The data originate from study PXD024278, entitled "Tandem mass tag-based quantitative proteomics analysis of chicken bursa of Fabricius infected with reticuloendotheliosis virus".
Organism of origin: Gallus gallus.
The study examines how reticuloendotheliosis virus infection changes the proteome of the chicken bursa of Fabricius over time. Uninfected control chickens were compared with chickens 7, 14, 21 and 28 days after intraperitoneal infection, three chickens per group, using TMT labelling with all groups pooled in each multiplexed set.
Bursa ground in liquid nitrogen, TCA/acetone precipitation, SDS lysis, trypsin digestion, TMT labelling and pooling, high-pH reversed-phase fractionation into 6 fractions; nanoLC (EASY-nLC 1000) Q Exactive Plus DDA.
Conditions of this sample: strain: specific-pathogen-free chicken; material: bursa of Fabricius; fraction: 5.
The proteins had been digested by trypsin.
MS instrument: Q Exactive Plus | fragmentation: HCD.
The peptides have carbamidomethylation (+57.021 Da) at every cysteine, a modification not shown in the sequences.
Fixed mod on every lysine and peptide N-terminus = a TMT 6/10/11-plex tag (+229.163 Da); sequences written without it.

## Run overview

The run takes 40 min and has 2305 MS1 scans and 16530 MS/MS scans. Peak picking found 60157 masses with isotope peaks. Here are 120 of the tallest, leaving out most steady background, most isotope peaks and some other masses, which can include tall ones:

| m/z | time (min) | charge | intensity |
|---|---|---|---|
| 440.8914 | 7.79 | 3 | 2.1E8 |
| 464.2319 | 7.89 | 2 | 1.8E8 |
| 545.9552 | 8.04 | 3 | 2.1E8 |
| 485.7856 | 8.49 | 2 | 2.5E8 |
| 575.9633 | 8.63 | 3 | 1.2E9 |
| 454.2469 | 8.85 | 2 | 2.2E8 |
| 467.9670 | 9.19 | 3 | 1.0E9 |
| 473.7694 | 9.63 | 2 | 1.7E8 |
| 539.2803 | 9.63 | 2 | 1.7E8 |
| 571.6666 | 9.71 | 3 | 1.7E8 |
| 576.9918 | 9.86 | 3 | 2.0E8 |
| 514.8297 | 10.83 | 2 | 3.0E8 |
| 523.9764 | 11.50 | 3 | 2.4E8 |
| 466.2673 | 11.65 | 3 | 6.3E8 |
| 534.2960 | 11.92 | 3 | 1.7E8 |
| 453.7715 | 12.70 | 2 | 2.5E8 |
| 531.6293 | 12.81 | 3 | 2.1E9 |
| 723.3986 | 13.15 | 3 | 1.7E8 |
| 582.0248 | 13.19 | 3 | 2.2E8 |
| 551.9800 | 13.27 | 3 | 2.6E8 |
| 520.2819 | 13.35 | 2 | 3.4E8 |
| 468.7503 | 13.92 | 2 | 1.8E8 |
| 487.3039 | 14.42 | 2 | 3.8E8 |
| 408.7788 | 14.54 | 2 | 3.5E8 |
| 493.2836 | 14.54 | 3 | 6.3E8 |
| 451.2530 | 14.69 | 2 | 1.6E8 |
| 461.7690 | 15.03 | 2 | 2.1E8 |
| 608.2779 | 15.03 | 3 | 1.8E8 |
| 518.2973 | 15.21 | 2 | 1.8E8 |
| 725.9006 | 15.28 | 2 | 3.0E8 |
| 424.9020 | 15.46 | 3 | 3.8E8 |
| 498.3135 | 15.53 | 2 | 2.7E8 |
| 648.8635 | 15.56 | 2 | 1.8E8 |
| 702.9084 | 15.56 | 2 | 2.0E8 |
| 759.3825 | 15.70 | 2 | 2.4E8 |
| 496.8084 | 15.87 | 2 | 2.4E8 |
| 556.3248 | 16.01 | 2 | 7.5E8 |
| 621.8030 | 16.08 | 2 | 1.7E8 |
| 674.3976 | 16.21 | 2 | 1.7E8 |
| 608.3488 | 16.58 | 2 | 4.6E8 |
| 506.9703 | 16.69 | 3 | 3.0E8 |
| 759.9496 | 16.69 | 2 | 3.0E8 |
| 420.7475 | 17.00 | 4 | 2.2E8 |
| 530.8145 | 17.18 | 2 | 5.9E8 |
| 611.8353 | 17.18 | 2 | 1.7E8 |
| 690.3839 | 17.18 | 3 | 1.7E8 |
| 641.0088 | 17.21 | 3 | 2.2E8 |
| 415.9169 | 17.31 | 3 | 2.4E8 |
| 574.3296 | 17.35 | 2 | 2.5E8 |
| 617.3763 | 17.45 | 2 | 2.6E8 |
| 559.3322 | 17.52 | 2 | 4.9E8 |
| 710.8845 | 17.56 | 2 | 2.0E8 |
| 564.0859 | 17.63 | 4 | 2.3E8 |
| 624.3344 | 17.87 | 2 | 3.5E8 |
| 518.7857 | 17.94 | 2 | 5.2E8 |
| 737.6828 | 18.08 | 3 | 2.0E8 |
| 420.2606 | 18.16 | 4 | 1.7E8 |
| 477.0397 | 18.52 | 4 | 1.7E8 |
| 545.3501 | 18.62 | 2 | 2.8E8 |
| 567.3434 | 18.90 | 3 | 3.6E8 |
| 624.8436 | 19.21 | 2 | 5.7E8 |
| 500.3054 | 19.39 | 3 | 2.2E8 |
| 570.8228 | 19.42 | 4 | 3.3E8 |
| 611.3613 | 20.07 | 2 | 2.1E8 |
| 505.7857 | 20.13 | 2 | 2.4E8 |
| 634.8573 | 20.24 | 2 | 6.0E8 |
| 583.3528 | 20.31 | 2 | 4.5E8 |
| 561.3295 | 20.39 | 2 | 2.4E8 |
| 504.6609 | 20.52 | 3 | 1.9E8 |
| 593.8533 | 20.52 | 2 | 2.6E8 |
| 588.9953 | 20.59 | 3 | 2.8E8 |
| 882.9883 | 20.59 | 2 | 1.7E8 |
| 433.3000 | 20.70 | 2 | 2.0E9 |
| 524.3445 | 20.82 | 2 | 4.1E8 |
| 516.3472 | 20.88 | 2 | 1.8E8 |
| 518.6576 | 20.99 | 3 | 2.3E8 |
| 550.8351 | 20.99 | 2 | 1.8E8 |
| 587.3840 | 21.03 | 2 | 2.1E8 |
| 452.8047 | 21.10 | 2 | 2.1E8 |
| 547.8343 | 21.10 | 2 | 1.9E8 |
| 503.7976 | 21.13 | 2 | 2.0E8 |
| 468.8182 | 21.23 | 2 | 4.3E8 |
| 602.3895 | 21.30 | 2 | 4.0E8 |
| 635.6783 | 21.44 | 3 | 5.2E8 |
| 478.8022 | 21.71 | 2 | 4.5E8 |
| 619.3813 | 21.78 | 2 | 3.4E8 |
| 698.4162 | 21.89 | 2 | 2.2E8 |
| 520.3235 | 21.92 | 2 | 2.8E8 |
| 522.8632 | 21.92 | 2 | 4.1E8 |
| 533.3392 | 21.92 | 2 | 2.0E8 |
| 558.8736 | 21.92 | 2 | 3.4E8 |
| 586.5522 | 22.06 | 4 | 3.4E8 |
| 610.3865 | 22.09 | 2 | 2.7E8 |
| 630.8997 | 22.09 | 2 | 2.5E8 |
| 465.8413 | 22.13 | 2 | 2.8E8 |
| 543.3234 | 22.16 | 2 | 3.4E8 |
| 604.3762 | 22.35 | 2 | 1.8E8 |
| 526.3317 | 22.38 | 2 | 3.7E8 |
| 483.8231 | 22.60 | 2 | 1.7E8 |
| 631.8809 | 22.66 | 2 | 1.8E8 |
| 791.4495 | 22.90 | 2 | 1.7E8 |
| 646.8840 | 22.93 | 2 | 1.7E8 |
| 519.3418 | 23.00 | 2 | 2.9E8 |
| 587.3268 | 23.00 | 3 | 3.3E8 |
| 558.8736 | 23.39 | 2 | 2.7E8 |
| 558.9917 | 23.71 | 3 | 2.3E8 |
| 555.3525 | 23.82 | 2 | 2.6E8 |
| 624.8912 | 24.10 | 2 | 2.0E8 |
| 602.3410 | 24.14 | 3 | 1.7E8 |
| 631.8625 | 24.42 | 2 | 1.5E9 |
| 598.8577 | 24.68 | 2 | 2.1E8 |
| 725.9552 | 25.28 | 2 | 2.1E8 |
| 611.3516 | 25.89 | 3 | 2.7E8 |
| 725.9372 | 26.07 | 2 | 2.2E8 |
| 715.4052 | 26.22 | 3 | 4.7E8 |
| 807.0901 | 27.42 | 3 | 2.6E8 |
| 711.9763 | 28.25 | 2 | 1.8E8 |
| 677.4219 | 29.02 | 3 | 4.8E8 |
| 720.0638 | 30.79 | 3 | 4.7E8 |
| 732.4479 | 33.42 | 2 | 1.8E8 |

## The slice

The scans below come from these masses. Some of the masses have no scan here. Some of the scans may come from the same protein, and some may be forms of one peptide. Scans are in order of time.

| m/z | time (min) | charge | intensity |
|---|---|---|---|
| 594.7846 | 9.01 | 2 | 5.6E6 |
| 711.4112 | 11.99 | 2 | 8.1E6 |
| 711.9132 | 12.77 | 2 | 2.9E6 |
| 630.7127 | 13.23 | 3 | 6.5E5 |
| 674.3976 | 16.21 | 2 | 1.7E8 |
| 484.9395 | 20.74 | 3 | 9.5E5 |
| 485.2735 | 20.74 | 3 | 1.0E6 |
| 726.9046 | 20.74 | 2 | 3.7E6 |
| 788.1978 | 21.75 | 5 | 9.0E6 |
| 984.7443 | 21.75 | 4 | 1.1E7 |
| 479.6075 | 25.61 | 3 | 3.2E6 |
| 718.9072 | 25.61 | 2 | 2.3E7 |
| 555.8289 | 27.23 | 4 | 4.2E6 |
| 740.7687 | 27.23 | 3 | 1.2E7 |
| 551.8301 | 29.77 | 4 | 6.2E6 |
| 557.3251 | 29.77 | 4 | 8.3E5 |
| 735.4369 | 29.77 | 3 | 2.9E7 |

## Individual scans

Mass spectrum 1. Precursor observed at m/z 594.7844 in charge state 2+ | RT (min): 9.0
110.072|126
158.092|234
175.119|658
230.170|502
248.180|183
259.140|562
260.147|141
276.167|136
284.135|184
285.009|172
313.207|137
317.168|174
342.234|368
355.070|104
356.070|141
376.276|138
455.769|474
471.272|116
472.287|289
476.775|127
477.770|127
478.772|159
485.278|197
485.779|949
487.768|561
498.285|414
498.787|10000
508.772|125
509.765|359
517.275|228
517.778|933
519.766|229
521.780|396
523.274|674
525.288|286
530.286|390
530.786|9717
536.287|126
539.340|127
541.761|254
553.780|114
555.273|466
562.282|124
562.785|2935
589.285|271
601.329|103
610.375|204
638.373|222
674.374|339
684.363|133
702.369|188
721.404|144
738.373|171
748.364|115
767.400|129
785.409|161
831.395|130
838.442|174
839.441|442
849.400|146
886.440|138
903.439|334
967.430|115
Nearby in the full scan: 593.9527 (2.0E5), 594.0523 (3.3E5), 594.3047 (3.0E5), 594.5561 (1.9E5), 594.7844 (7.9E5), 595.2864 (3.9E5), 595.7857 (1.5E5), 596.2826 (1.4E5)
Peptide matches: {"M[+31.9898]MEIM[+15.9949]TR": "very weak, 20%", "MM[+31.9898]EIM[+15.9949]TR": "very weak, 15%"}
Source protein: Small ribosomal subunit protein eS1 (RPS3A, A0A8V0XXX0), if the peptide is right
Fragment assignments, taking the likeliest candidate: 175.12 is y1, 276.17 is y2, 536.29 is y4, 158.09 is y1-NH3, 259.14 is y2-NH3, 472.29 is y4-CH4SO, 601.33 is y5-CH4SO, 748.36 is b4-H2O, 849.40 is b5-CH4SO, 562.79 is parent-CH4SO 2+, 230.17 is cleaved tag

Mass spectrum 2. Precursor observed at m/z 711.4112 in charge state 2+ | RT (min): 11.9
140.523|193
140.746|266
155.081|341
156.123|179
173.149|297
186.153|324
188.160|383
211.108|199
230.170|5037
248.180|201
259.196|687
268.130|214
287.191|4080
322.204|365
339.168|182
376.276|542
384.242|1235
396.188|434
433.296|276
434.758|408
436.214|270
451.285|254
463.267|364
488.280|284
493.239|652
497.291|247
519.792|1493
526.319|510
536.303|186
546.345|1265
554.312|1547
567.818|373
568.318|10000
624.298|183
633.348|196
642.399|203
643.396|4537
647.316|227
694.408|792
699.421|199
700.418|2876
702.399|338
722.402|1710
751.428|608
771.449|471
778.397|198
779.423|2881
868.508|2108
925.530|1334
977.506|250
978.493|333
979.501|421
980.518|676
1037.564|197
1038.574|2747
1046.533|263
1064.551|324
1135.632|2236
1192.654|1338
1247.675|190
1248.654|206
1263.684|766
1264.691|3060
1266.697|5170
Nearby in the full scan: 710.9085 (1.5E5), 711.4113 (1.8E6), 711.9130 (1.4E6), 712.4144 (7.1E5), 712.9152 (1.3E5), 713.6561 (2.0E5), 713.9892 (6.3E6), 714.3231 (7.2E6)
Peptide matches: unknown

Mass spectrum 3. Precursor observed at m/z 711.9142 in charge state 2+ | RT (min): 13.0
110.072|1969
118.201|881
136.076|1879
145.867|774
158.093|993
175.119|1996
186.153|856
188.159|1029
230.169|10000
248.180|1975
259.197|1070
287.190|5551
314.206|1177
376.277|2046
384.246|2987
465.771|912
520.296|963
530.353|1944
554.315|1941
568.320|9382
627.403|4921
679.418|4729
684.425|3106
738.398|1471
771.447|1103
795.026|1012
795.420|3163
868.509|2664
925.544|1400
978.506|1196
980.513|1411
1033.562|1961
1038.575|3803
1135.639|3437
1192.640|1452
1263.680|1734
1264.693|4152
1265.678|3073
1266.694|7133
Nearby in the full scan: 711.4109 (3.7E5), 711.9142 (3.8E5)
Peptide matches: {"GPTRVQGPPGAR picked at isotope +1": "weak, 60%"}
Source protein: Cyclic nucleotide gated channel subunit alpha 4 (CNGA4, A0A8V0X2U3), if the peptide is right
Fragment assignments: 175.12 is y1, 554.32 is y6, 1038.58 is y10, 1135.64 is y11, 568.32 is y11 2+, 287.19 is b1, 384.25 is b2, 868.51 is b6, 925.54 is b7, 158.09 is y1-NH3, 259.20 is a1, 230.17 is cleaved tag

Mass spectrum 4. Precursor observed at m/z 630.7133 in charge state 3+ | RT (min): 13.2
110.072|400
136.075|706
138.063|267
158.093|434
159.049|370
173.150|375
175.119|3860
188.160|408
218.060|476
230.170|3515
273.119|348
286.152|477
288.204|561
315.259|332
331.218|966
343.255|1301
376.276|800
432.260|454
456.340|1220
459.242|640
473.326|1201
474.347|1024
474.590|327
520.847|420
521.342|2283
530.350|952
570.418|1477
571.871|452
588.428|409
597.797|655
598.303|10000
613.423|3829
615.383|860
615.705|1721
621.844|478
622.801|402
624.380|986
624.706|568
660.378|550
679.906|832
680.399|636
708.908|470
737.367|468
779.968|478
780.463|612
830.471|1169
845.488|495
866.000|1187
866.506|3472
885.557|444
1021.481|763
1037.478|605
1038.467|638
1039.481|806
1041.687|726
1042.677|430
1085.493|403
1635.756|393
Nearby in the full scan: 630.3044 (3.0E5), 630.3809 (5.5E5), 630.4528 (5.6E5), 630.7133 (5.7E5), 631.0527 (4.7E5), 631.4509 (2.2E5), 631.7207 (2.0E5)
Peptide matches: {"TTVESTPGKGPK picked at isotope +1": "very strong, 99%"}
Source protein: EMAP like 4 (EML4, A0A8V0Z7Y3)
Fragment assignments: 376.28 is y1, 473.33 is y2, 530.35 is y3, 1041.69 is y6, 521.34 is y6 2+, 571.87 is y7 2+, 615.38 is y8 2+, 679.91 is y9 2+, 779.97 is y11 2+, 331.22 is b1, 432.26 is b2, 660.38 is b4, 680.40 is b9 2+, 708.91 is b10 2+, 624.38 is parent-H2O 3+, 624.71 is parent-NH3 3+, 230.17 is cleaved tag, 780.46 is y11 2+ isotope

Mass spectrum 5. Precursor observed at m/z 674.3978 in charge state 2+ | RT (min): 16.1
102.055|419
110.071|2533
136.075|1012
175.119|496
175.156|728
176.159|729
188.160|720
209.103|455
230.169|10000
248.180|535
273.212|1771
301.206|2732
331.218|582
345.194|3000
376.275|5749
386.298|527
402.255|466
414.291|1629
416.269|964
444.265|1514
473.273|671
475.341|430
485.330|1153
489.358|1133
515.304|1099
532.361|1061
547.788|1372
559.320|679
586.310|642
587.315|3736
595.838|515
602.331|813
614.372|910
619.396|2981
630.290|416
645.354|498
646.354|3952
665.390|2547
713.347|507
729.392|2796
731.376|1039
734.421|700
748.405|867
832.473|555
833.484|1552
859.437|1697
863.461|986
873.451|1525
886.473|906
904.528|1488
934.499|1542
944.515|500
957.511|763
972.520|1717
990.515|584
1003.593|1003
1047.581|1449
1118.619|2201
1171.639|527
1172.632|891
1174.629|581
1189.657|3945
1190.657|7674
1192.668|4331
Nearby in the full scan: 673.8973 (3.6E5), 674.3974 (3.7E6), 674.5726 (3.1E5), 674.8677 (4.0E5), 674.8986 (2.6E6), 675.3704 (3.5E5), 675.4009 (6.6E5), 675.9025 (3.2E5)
Peptide matches: {"DVASEQLK": "very strong, 99%"}
Source protein: Catalase (CAT, A0A8V0ZVL2)
Fragment assignments: 376.28 is y1, 489.36 is y2, 833.48 is y5, 904.53 is y6, 1003.59 is y7, 345.19 is b1, 444.27 is b2, 515.30 is b3, 602.33 is b4, 731.38 is b5, 859.44 is b6, 972.52 is b7, 416.27 is a2, 665.39 is parent-H2O 2+, 102.06 is Imm-E, 230.17 is cleaved tag

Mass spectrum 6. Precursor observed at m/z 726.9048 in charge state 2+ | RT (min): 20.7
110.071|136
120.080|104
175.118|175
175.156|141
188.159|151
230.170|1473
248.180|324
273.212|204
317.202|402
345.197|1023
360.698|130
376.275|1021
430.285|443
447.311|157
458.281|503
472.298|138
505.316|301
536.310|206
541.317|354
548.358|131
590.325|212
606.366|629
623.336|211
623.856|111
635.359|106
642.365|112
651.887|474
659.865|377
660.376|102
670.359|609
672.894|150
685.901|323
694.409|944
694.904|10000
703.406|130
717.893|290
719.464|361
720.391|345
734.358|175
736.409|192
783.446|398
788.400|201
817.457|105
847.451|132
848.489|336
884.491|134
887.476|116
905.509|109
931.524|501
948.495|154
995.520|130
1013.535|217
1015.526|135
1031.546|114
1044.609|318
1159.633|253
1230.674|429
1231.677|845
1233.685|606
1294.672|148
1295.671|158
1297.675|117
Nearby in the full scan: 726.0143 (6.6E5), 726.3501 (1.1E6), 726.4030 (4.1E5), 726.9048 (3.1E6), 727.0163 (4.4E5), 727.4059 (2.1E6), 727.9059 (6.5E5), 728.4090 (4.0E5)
Peptide matches: {"DLM[+15.9949]EITEK": "very strong, 99%"}
Source protein: Lysine--tRNA ligase (CHST4, A0A8V0Y121)
Fragment assignments: 376.28 is y1, 505.32 is y2, 606.37 is y3, 848.49 is y5, 995.52 is y6, 345.20 is b1, 458.28 is b2, 734.36 is b4, 847.45 is b5, 948.50 is b6, 931.52 is y6-CH4SO, 1044.61 is y7-CH4SO, 541.32 is b3-CH4SO, 670.36 is b4-CH4SO, 783.45 is b5-CH4SO, 884.49 is b6-CH4SO, 1013.54 is b7-CH4SO, 317.20 is a1, 430.29 is a2, 694.90 is parent-CH4SO 2+, 717.89 is parent-H2O 2+, 230.17 is cleaved tag
Likely interfering peptide: LEYTMGDNSDTPSCK (3+, m/z 726.02): 472.30 is b2, 536.31 is y2, 623.34 is y3, 635.36 is b3, 720.39 is y4, 736.41 is b4

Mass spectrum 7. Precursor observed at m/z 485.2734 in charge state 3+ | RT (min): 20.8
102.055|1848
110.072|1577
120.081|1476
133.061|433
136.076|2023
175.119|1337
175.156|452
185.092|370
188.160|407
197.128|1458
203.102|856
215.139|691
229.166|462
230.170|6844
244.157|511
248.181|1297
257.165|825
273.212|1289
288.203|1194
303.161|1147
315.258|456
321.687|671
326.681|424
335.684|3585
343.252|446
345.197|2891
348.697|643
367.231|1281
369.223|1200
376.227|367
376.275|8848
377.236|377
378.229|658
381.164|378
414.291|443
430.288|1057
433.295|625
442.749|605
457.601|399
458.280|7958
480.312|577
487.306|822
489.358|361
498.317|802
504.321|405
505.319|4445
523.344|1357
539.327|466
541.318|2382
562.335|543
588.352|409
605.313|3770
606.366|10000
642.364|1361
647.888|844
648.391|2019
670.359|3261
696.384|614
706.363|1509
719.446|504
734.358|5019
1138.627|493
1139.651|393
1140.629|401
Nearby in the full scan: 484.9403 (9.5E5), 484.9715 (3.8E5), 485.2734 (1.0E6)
Peptide matches: {"DLM[+15.9949]EITEK picked at isotope +1": "very strong, 99%"}
Source protein: Lysine--tRNA ligase (CHST4, A0A8V0Y121)
Fragment assignments: 376.28 is y1, 505.32 is y2, 606.37 is y3, 719.45 is y4, 345.20 is b1, 458.28 is b2, 605.31 is b3, 734.36 is b4, 487.31 is y2-H2O, 244.16 is y2-H2O 2+, 588.35 is y3-H2O, 541.32 is b3-CH4SO, 670.36 is b4-CH4SO, 430.29 is a2, 706.36 is a4, 197.13 is int(IT-H2O), 215.14 is int(IT), 102.06 is Imm-E, 230.17 is cleaved tag

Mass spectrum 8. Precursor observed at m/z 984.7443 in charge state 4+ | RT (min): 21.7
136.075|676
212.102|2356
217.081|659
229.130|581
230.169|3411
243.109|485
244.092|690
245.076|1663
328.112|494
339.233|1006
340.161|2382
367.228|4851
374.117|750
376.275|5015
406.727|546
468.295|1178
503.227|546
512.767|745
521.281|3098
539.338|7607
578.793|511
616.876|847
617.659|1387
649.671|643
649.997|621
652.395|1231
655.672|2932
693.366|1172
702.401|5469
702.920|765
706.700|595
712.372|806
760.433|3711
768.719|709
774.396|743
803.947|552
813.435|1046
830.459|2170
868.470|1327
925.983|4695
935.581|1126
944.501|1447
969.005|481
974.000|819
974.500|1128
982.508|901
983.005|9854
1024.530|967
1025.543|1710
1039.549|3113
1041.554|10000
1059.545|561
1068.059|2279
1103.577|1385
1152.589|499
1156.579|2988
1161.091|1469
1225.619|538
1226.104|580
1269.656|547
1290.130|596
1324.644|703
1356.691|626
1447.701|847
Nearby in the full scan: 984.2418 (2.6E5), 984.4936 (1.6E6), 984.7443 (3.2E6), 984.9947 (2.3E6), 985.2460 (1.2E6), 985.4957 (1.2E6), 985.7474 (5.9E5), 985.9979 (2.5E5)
Peptide matches: {"HPNKPSLATDSEDNIGADEESLDPNQYYK picked at isotope +1": "very strong, 99%"}
Source protein: Lysine--tRNA ligase (CHST4, A0A8V0Y121)
Fragment assignments: 376.28 is y1, 539.34 is y2, 702.40 is y3, 830.46 is y4, 944.50 is y5, 1041.55 is y6, 521.28 is y6 2+, 1156.58 is y7, 578.79 is y7 2+, 1269.66 is y8, 1356.69 is y9, 367.23 is b1, 935.58 is b4, 468.30 is b4 2+, 616.88 is b7 2+, 652.40 is b8 2+, 702.92 is b9 2+, 760.43 is b10 2+, 803.95 is b11 2+, 868.47 is b12 2+, 925.98 is b13 2+, 617.66 is b13 3+, 983.01 is b14 2+, 655.67 is b14 3+, 1039.55 is b15 2+, 693.37 is b15 3+, 1068.06 is b16 2+, 712.37 is b16 3+, 1103.58 is b17 2+, 1161.09 is b18 2+, 774.40 is b18 3+, 1225.62 is b19 2+, 1290.13 is b20 2+, 1447.70 is b23 2+, 813.44 is y4-NH3, 1024.53 is y6-NH3, 512.77 is y6-NH3 2+, 974.00 is b14-H2O 2+, 974.50 is b14-NH3 2+, 1059.55 is b16-NH3 2+, 1324.64 is b21-H2O 2+, 339.23 is a1, 212.10 is int(PN), 217.08 is int(TD), 243.11 is int(NQ), 244.09 is int(GAD), 245.08 is int(ED), 340.16 is int(PNQ), 374.12 is int(DEE), 503.23 is int(PNQY), 136.08 is Imm-Y, 230.17 is cleaved tag, 1025.54 is y6-NH3 isotope

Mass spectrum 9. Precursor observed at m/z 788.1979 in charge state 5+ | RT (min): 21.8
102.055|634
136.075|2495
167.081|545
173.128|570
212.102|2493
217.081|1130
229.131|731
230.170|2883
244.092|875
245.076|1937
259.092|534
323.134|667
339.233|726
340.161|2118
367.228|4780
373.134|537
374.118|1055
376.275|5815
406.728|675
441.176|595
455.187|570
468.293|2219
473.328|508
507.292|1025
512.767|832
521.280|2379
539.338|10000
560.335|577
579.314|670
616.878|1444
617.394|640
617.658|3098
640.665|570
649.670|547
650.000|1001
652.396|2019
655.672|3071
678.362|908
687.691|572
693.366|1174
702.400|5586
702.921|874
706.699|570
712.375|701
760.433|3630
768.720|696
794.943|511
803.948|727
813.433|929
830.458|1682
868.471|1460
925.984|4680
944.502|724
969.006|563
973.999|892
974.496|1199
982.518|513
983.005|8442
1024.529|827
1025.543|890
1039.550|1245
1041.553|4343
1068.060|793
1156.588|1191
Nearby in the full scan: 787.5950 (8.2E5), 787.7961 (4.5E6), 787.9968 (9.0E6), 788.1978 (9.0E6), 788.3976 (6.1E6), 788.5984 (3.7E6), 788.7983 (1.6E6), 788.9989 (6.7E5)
Peptide matches: {"HPNKPSLATDSEDNIGADEESLDPNQYYK picked at isotope +2": "very strong, 99%"}
Source protein: Lysine--tRNA ligase (CHST4, A0A8V0Y121)
Fragment assignments: 376.28 is y1, 539.34 is y2, 702.40 is y3, 830.46 is y4, 944.50 is y5, 1041.55 is y6, 521.28 is y6 2+, 1156.59 is y7, 367.23 is b1, 468.29 is b4 2+, 560.34 is b6 2+, 616.88 is b7 2+, 652.40 is b8 2+, 702.92 is b9 2+, 760.43 is b10 2+, 507.29 is b10 3+, 803.95 is b11 2+, 868.47 is b12 2+, 579.31 is b12 3+, 925.98 is b13 2+, 617.66 is b13 3+, 983.01 is b14 2+, 655.67 is b14 3+, 1039.55 is b15 2+, 693.37 is b15 3+, 1068.06 is b16 2+, 712.38 is b16 3+, 813.43 is y4-NH3, 1024.53 is y6-NH3, 512.77 is y6-NH3 2+, 794.94 is b11-H2O 2+, 974.00 is b14-H2O 2+, 974.50 is b14-NH3 2+, 339.23 is a1, 212.10 is int(PN), 217.08 is int(TD), 244.09 is int(GAD), 245.08 is int(ED), 259.09 is int(EE), 340.16 is int(PNQ), 373.13 is int(GADE), 374.12 is int(DEE), 455.19 is int(DPNQ), 102.06 is Imm-E, 136.08 is Imm-Y, 230.17 is cleaved tag

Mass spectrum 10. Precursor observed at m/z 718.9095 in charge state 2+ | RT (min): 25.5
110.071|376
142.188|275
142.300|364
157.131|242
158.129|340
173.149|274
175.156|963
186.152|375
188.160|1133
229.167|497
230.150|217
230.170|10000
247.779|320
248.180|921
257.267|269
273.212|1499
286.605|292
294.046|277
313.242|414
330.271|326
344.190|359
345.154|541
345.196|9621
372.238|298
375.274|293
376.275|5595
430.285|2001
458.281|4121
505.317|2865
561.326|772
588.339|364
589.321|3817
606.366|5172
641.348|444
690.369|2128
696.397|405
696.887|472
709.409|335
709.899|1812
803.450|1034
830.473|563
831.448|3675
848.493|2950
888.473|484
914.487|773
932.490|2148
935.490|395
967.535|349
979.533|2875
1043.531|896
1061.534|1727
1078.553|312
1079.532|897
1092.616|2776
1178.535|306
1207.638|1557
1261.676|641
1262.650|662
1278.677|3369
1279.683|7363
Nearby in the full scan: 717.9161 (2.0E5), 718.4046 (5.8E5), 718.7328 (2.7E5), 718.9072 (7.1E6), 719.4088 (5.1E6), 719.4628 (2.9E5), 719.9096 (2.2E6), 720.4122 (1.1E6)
Against scan 6, this peptide measures about 15.99 Da lighter. Recurring here: scan 6's b1, b2, y1, y2, y3 and y5. Moved by the same mass: that scan's b5 to 831.45, b6 to 932.49, y6 to 979.53.
Peptide matches: {"DLMEITEK": "very strong, 99%"}
Source protein: Lysine--tRNA ligase (CHST4, A0A8V0Y121)
Fragment assignments: 376.28 is y1, 505.32 is y2, 606.37 is y3, 848.49 is y5, 979.53 is y6, 1092.62 is y7, 345.20 is b1, 458.28 is b2, 589.32 is b3, 831.45 is b5, 932.49 is b6, 1061.53 is b7, 914.49 is b6-H2O, 1043.53 is b7-H2O, 430.29 is a2, 561.33 is a3, 803.45 is a5, 709.90 is parent-H2O 2+, 230.17 is cleaved tag

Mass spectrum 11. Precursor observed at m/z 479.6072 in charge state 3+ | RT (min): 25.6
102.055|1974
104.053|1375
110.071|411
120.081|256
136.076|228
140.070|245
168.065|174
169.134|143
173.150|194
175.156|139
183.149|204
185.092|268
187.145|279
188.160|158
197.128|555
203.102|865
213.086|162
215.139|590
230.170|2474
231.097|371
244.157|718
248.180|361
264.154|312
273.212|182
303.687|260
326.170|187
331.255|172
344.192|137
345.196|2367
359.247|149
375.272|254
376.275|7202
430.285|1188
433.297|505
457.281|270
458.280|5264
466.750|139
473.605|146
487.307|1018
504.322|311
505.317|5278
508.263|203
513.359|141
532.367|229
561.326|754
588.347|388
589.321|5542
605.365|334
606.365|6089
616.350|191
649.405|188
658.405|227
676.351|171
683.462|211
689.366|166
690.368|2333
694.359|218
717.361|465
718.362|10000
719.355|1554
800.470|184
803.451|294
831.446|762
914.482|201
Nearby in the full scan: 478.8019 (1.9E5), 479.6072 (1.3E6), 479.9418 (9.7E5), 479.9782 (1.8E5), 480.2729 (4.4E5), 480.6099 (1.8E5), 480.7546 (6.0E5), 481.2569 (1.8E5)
The same neutral mass as scan 10, in a different charge state and at about the same time. Shared peaks include that scan's b1, b2, b3, b5, y1, y2 and y3.
Peptide matches: {"DLMEITEK": "very strong, 99%"}
Source protein: Lysine--tRNA ligase (CHST4, A0A8V0Y121)
Fragment assignments: 376.28 is y1, 505.32 is y2, 606.37 is y3, 303.69 is y3 2+, 345.20 is b1, 458.28 is b2, 589.32 is b3, 718.36 is b4, 831.45 is b5, 359.25 is y1-NH3, 487.31 is y2-H2O, 244.16 is y2-H2O 2+, 914.48 is b6-H2O, 430.29 is a2, 561.33 is a3, 690.37 is a4, 803.45 is a5, 473.61 is parent-H2O 3+, 187.15 is int(IT-CO), 197.13 is int(IT-H2O), 203.10 is int(TE-CO), 213.09 is int(TE-H2O), 215.14 is int(IT), 231.10 is int(TE), 102.06 is Imm-E, 104.05 is Imm-M, 230.17 is cleaved tag

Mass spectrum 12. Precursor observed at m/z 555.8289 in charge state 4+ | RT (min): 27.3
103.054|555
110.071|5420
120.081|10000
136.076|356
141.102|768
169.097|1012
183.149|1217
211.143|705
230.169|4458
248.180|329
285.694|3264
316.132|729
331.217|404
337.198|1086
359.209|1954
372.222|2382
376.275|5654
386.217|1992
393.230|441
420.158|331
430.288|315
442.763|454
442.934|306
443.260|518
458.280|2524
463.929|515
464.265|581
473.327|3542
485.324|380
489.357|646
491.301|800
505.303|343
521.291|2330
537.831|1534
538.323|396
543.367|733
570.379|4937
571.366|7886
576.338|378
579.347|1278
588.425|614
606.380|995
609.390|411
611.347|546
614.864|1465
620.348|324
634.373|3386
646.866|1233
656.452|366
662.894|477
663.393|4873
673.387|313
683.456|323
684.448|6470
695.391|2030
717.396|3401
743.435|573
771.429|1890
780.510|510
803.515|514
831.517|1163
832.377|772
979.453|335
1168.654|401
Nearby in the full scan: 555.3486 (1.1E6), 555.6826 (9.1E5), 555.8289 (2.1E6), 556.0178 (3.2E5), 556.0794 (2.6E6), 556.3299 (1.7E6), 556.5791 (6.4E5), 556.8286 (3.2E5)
Peptide matches: {"EVLLFPAM[+15.9949]KPEDK": "very strong, 99%"}
Source protein: Lysine--tRNA ligase (CHST4, A0A8V0Y121)
Fragment assignments: 376.28 is y1, 491.30 is y2, 620.35 is y3, 717.40 is y4, 537.83 is y5 2+, 611.35 is y6 2+, 646.87 is y7 2+, 695.39 is y8 2+, 463.93 is y8 3+, 359.21 is b1, 458.28 is b2, 571.37 is b3, 684.45 is b4, 831.52 is b5, 579.35 is y6-CH4SO 2+, 614.86 is y7-CH4SO 2+, 663.39 is y8-CH4SO 2+, 331.22 is a1, 430.29 is a2, 543.37 is a3, 656.45 is a4, 803.52 is a5, 141.10 is int(PA-CO), 169.10 is int(PA), 316.13 is int(PAM[+15.9949]), 505.30 is int(M[+15.9949]K), 576.34 is int(AM[+15.9949]K), 673.39 is int(PAM[+15.9949]K), 120.08 is Imm-F, 230.17 is cleaved tag, 464.27 is y8 3+ isotope

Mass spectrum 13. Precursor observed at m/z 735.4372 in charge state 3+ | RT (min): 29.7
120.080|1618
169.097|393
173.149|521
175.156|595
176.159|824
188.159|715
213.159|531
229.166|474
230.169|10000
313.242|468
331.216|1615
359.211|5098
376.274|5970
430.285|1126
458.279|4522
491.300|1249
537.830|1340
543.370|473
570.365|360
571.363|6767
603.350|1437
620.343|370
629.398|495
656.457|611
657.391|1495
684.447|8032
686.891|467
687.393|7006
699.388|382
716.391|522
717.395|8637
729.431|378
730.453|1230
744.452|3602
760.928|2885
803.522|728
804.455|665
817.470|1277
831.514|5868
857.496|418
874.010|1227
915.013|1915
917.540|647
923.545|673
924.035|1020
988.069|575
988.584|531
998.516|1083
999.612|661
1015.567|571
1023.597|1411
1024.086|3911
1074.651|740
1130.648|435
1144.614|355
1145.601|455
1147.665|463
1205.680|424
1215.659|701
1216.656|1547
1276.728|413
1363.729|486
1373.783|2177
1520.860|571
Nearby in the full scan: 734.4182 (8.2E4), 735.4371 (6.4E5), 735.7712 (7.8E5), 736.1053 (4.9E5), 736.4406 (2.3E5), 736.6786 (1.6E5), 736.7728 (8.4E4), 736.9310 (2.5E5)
Against scan 12, the neutral mass is about 16.00 Da lighter. The peaks in common include that scan's b3, b4, b5, y1, y2, y3, y4 and y5 2+. Shifted by that mass, divided by the ion's charge: scan 12's y6 2+ to 603.35, y8 2+ to 687.39.
Peptide matches: {"EVLLFPAMKPEDK": "very strong, 99%"}
Source protein: Lysine--tRNA ligase (CHST4, A0A8V0Y121)
Fragment assignments: 376.27 is y1, 491.30 is y2, 620.34 is y3, 717.40 is y4, 1074.65 is y5, 537.83 is y5 2+, 603.35 is y6 2+, 1276.73 is y7, 1373.78 is y8, 687.39 is y8 2+, 1520.86 is y9, 760.93 is y9 2+, 817.47 is y10 2+, 874.01 is y11 2+, 923.55 is y12 2+, 359.21 is b1, 458.28 is b2, 571.36 is b3, 684.45 is b4, 831.51 is b5, 999.61 is b7, 1130.65 is b8, 744.45 is b9 2+, 857.50 is b11 2+, 915.01 is b12 2+, 699.39 is y4-H2O, 331.22 is a1, 430.29 is a2, 543.37 is a3, 803.52 is a5, 729.43 is parent-H2O 3+, 169.10 is int(PA), 213.16 is int(VL), 657.39 is int(PAMK), 120.08 is Imm-F, 230.17 is cleaved tag

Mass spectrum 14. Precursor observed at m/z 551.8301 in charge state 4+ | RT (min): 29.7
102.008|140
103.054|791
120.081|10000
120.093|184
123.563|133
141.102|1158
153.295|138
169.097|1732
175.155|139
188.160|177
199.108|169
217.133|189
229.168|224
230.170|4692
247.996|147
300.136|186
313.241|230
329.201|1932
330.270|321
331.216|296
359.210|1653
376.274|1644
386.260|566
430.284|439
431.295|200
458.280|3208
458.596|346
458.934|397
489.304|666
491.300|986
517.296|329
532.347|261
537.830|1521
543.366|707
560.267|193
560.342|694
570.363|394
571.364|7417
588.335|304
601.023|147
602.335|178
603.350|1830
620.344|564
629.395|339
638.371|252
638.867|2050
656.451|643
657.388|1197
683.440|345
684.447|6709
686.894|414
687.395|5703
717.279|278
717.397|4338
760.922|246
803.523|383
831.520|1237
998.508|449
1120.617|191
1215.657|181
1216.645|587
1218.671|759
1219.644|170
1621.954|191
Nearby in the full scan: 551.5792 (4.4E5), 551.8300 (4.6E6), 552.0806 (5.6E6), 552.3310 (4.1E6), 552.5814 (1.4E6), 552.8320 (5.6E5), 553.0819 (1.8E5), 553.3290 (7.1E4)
The same neutral mass as scan 13, at another charge and at about the same time. Recurring here: that scan's y1, y2, y3, y4, y5 2+, y6 2+, y8 2+ and y9 2+.
Peptide matches: {"EVLLFPAMKPEDK": "very strong, 99%"}
Source protein: Lysine--tRNA ligase (CHST4, A0A8V0Y121)
Fragment assignments: 376.27 is y1, 491.30 is y2, 620.34 is y3, 717.40 is y4, 537.83 is y5 2+, 603.35 is y6 2+, 638.87 is y7 2+, 687.40 is y8 2+, 458.60 is y8 3+, 760.92 is y9 2+, 359.21 is b1, 458.28 is b2, 571.36 is b3, 684.45 is b4, 831.52 is b5, 602.34 is y3-H2O, 331.22 is a1, 430.28 is a2, 543.37 is a3, 656.45 is a4, 803.52 is a5, 141.10 is int(PA-CO), 169.10 is int(PA), 300.14 is int(PAM), 489.30 is int(MK), 560.34 is int(AMK), 120.08 is Imm-F, 230.17 is cleaved tag, 458.93 is y8 3+ isotope

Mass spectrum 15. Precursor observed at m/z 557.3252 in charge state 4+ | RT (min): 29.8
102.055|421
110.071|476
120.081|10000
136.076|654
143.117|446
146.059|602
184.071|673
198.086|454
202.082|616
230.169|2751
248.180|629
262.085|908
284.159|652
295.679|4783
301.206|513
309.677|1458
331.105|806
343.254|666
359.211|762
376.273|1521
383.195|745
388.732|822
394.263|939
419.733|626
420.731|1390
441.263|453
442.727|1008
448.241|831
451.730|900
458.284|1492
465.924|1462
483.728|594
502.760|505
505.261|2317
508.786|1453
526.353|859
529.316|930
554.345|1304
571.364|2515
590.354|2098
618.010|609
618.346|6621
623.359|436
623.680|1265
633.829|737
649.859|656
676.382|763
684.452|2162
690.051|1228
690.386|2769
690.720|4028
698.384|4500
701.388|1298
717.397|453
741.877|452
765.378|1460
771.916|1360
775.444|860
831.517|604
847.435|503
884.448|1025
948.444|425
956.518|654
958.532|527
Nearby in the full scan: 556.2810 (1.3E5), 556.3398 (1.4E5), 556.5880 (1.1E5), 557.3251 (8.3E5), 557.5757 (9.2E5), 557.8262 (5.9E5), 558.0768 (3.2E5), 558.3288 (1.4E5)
Compared with scan 14, the neutral mass is about 21.98 Da heavier. The peaks in common include scan 14's b1, b2, b3, b4, b5 and y1. Moved by the same mass, divided by the ion's charge: that scan's y7 2+ to 649.86, y8 2+ to 698.38, y8 3+ to 465.92, y9 2+ to 771.92.
Peptide matches: {"EVLLFPAMKPEDK with a sodium ion in place of a proton (+21.982 Da); the site is not settled": "strong, 90%"}
Source protein: Lysine--tRNA ligase (CHST4, A0A8V0Y121)
Fragment assignments: 376.27 is y1, 649.86 is y7 2+, 698.38 is y8 2+, 465.92 is y8 3+, 771.92 is y9 2+, 623.36 is y12 3+, 359.21 is b1, 458.28 is b2, 571.36 is b3, 684.45 is b4, 831.52 is b5, 102.06 is Imm-E, 120.08 is Imm-F, 230.17 is cleaved tag

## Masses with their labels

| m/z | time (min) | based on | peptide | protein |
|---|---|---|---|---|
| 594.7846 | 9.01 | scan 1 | M[+31.9898]MEIM[+15.9949]TR (only a guess) | RPS3A, if the peptide is right |
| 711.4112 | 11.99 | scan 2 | unassigned | - |
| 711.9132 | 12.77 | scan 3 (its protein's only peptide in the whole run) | GPTRVQGPPGAR picked at isotope +1 (uncertain) | CNGA4, if the peptide is right (rests on one peptide) |
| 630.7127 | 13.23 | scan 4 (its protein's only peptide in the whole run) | TTVESTPGKGPK picked at isotope +1 | EML4 (rests on one peptide) |
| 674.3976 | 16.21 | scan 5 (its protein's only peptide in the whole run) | DVASEQLK | CAT (rests on one peptide) |
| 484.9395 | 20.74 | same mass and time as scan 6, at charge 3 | DLM[+15.9949]EITEK | CHST4 |
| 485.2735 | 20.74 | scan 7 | DLM[+15.9949]EITEK picked at isotope +1 | CHST4 |
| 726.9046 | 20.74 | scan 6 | DLM[+15.9949]EITEK | CHST4 |
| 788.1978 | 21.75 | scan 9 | HPNKPSLATDSEDNIGADEESLDPNQYYK picked at isotope +2 | CHST4 |
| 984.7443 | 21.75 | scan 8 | HPNKPSLATDSEDNIGADEESLDPNQYYK picked at isotope +1 | CHST4 |
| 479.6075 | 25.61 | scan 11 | DLMEITEK | CHST4 |
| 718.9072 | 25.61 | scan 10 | DLMEITEK | CHST4 |
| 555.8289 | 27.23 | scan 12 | EVLLFPAM[+15.9949]KPEDK | CHST4 |
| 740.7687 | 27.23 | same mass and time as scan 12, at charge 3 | EVLLFPAM[+15.9949]KPEDK | CHST4 |
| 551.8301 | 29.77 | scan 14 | EVLLFPAMKPEDK | CHST4 |
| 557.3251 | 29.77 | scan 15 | EVLLFPAMKPEDK plus a sodium ion in place of a proton (+21.982 Da), site not determined | CHST4 |
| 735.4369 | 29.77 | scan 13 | EVLLFPAMKPEDK | CHST4 |

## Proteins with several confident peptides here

- Scans 6, 7, 8, 9, 10, 11, 12, 13, 14 and 15: 3 peptides of Lysine--tRNA ligase (CHST4, A0A8V0Y121). These scans cover residues 135-163, 434-441 and 651-663 of its 678 residues.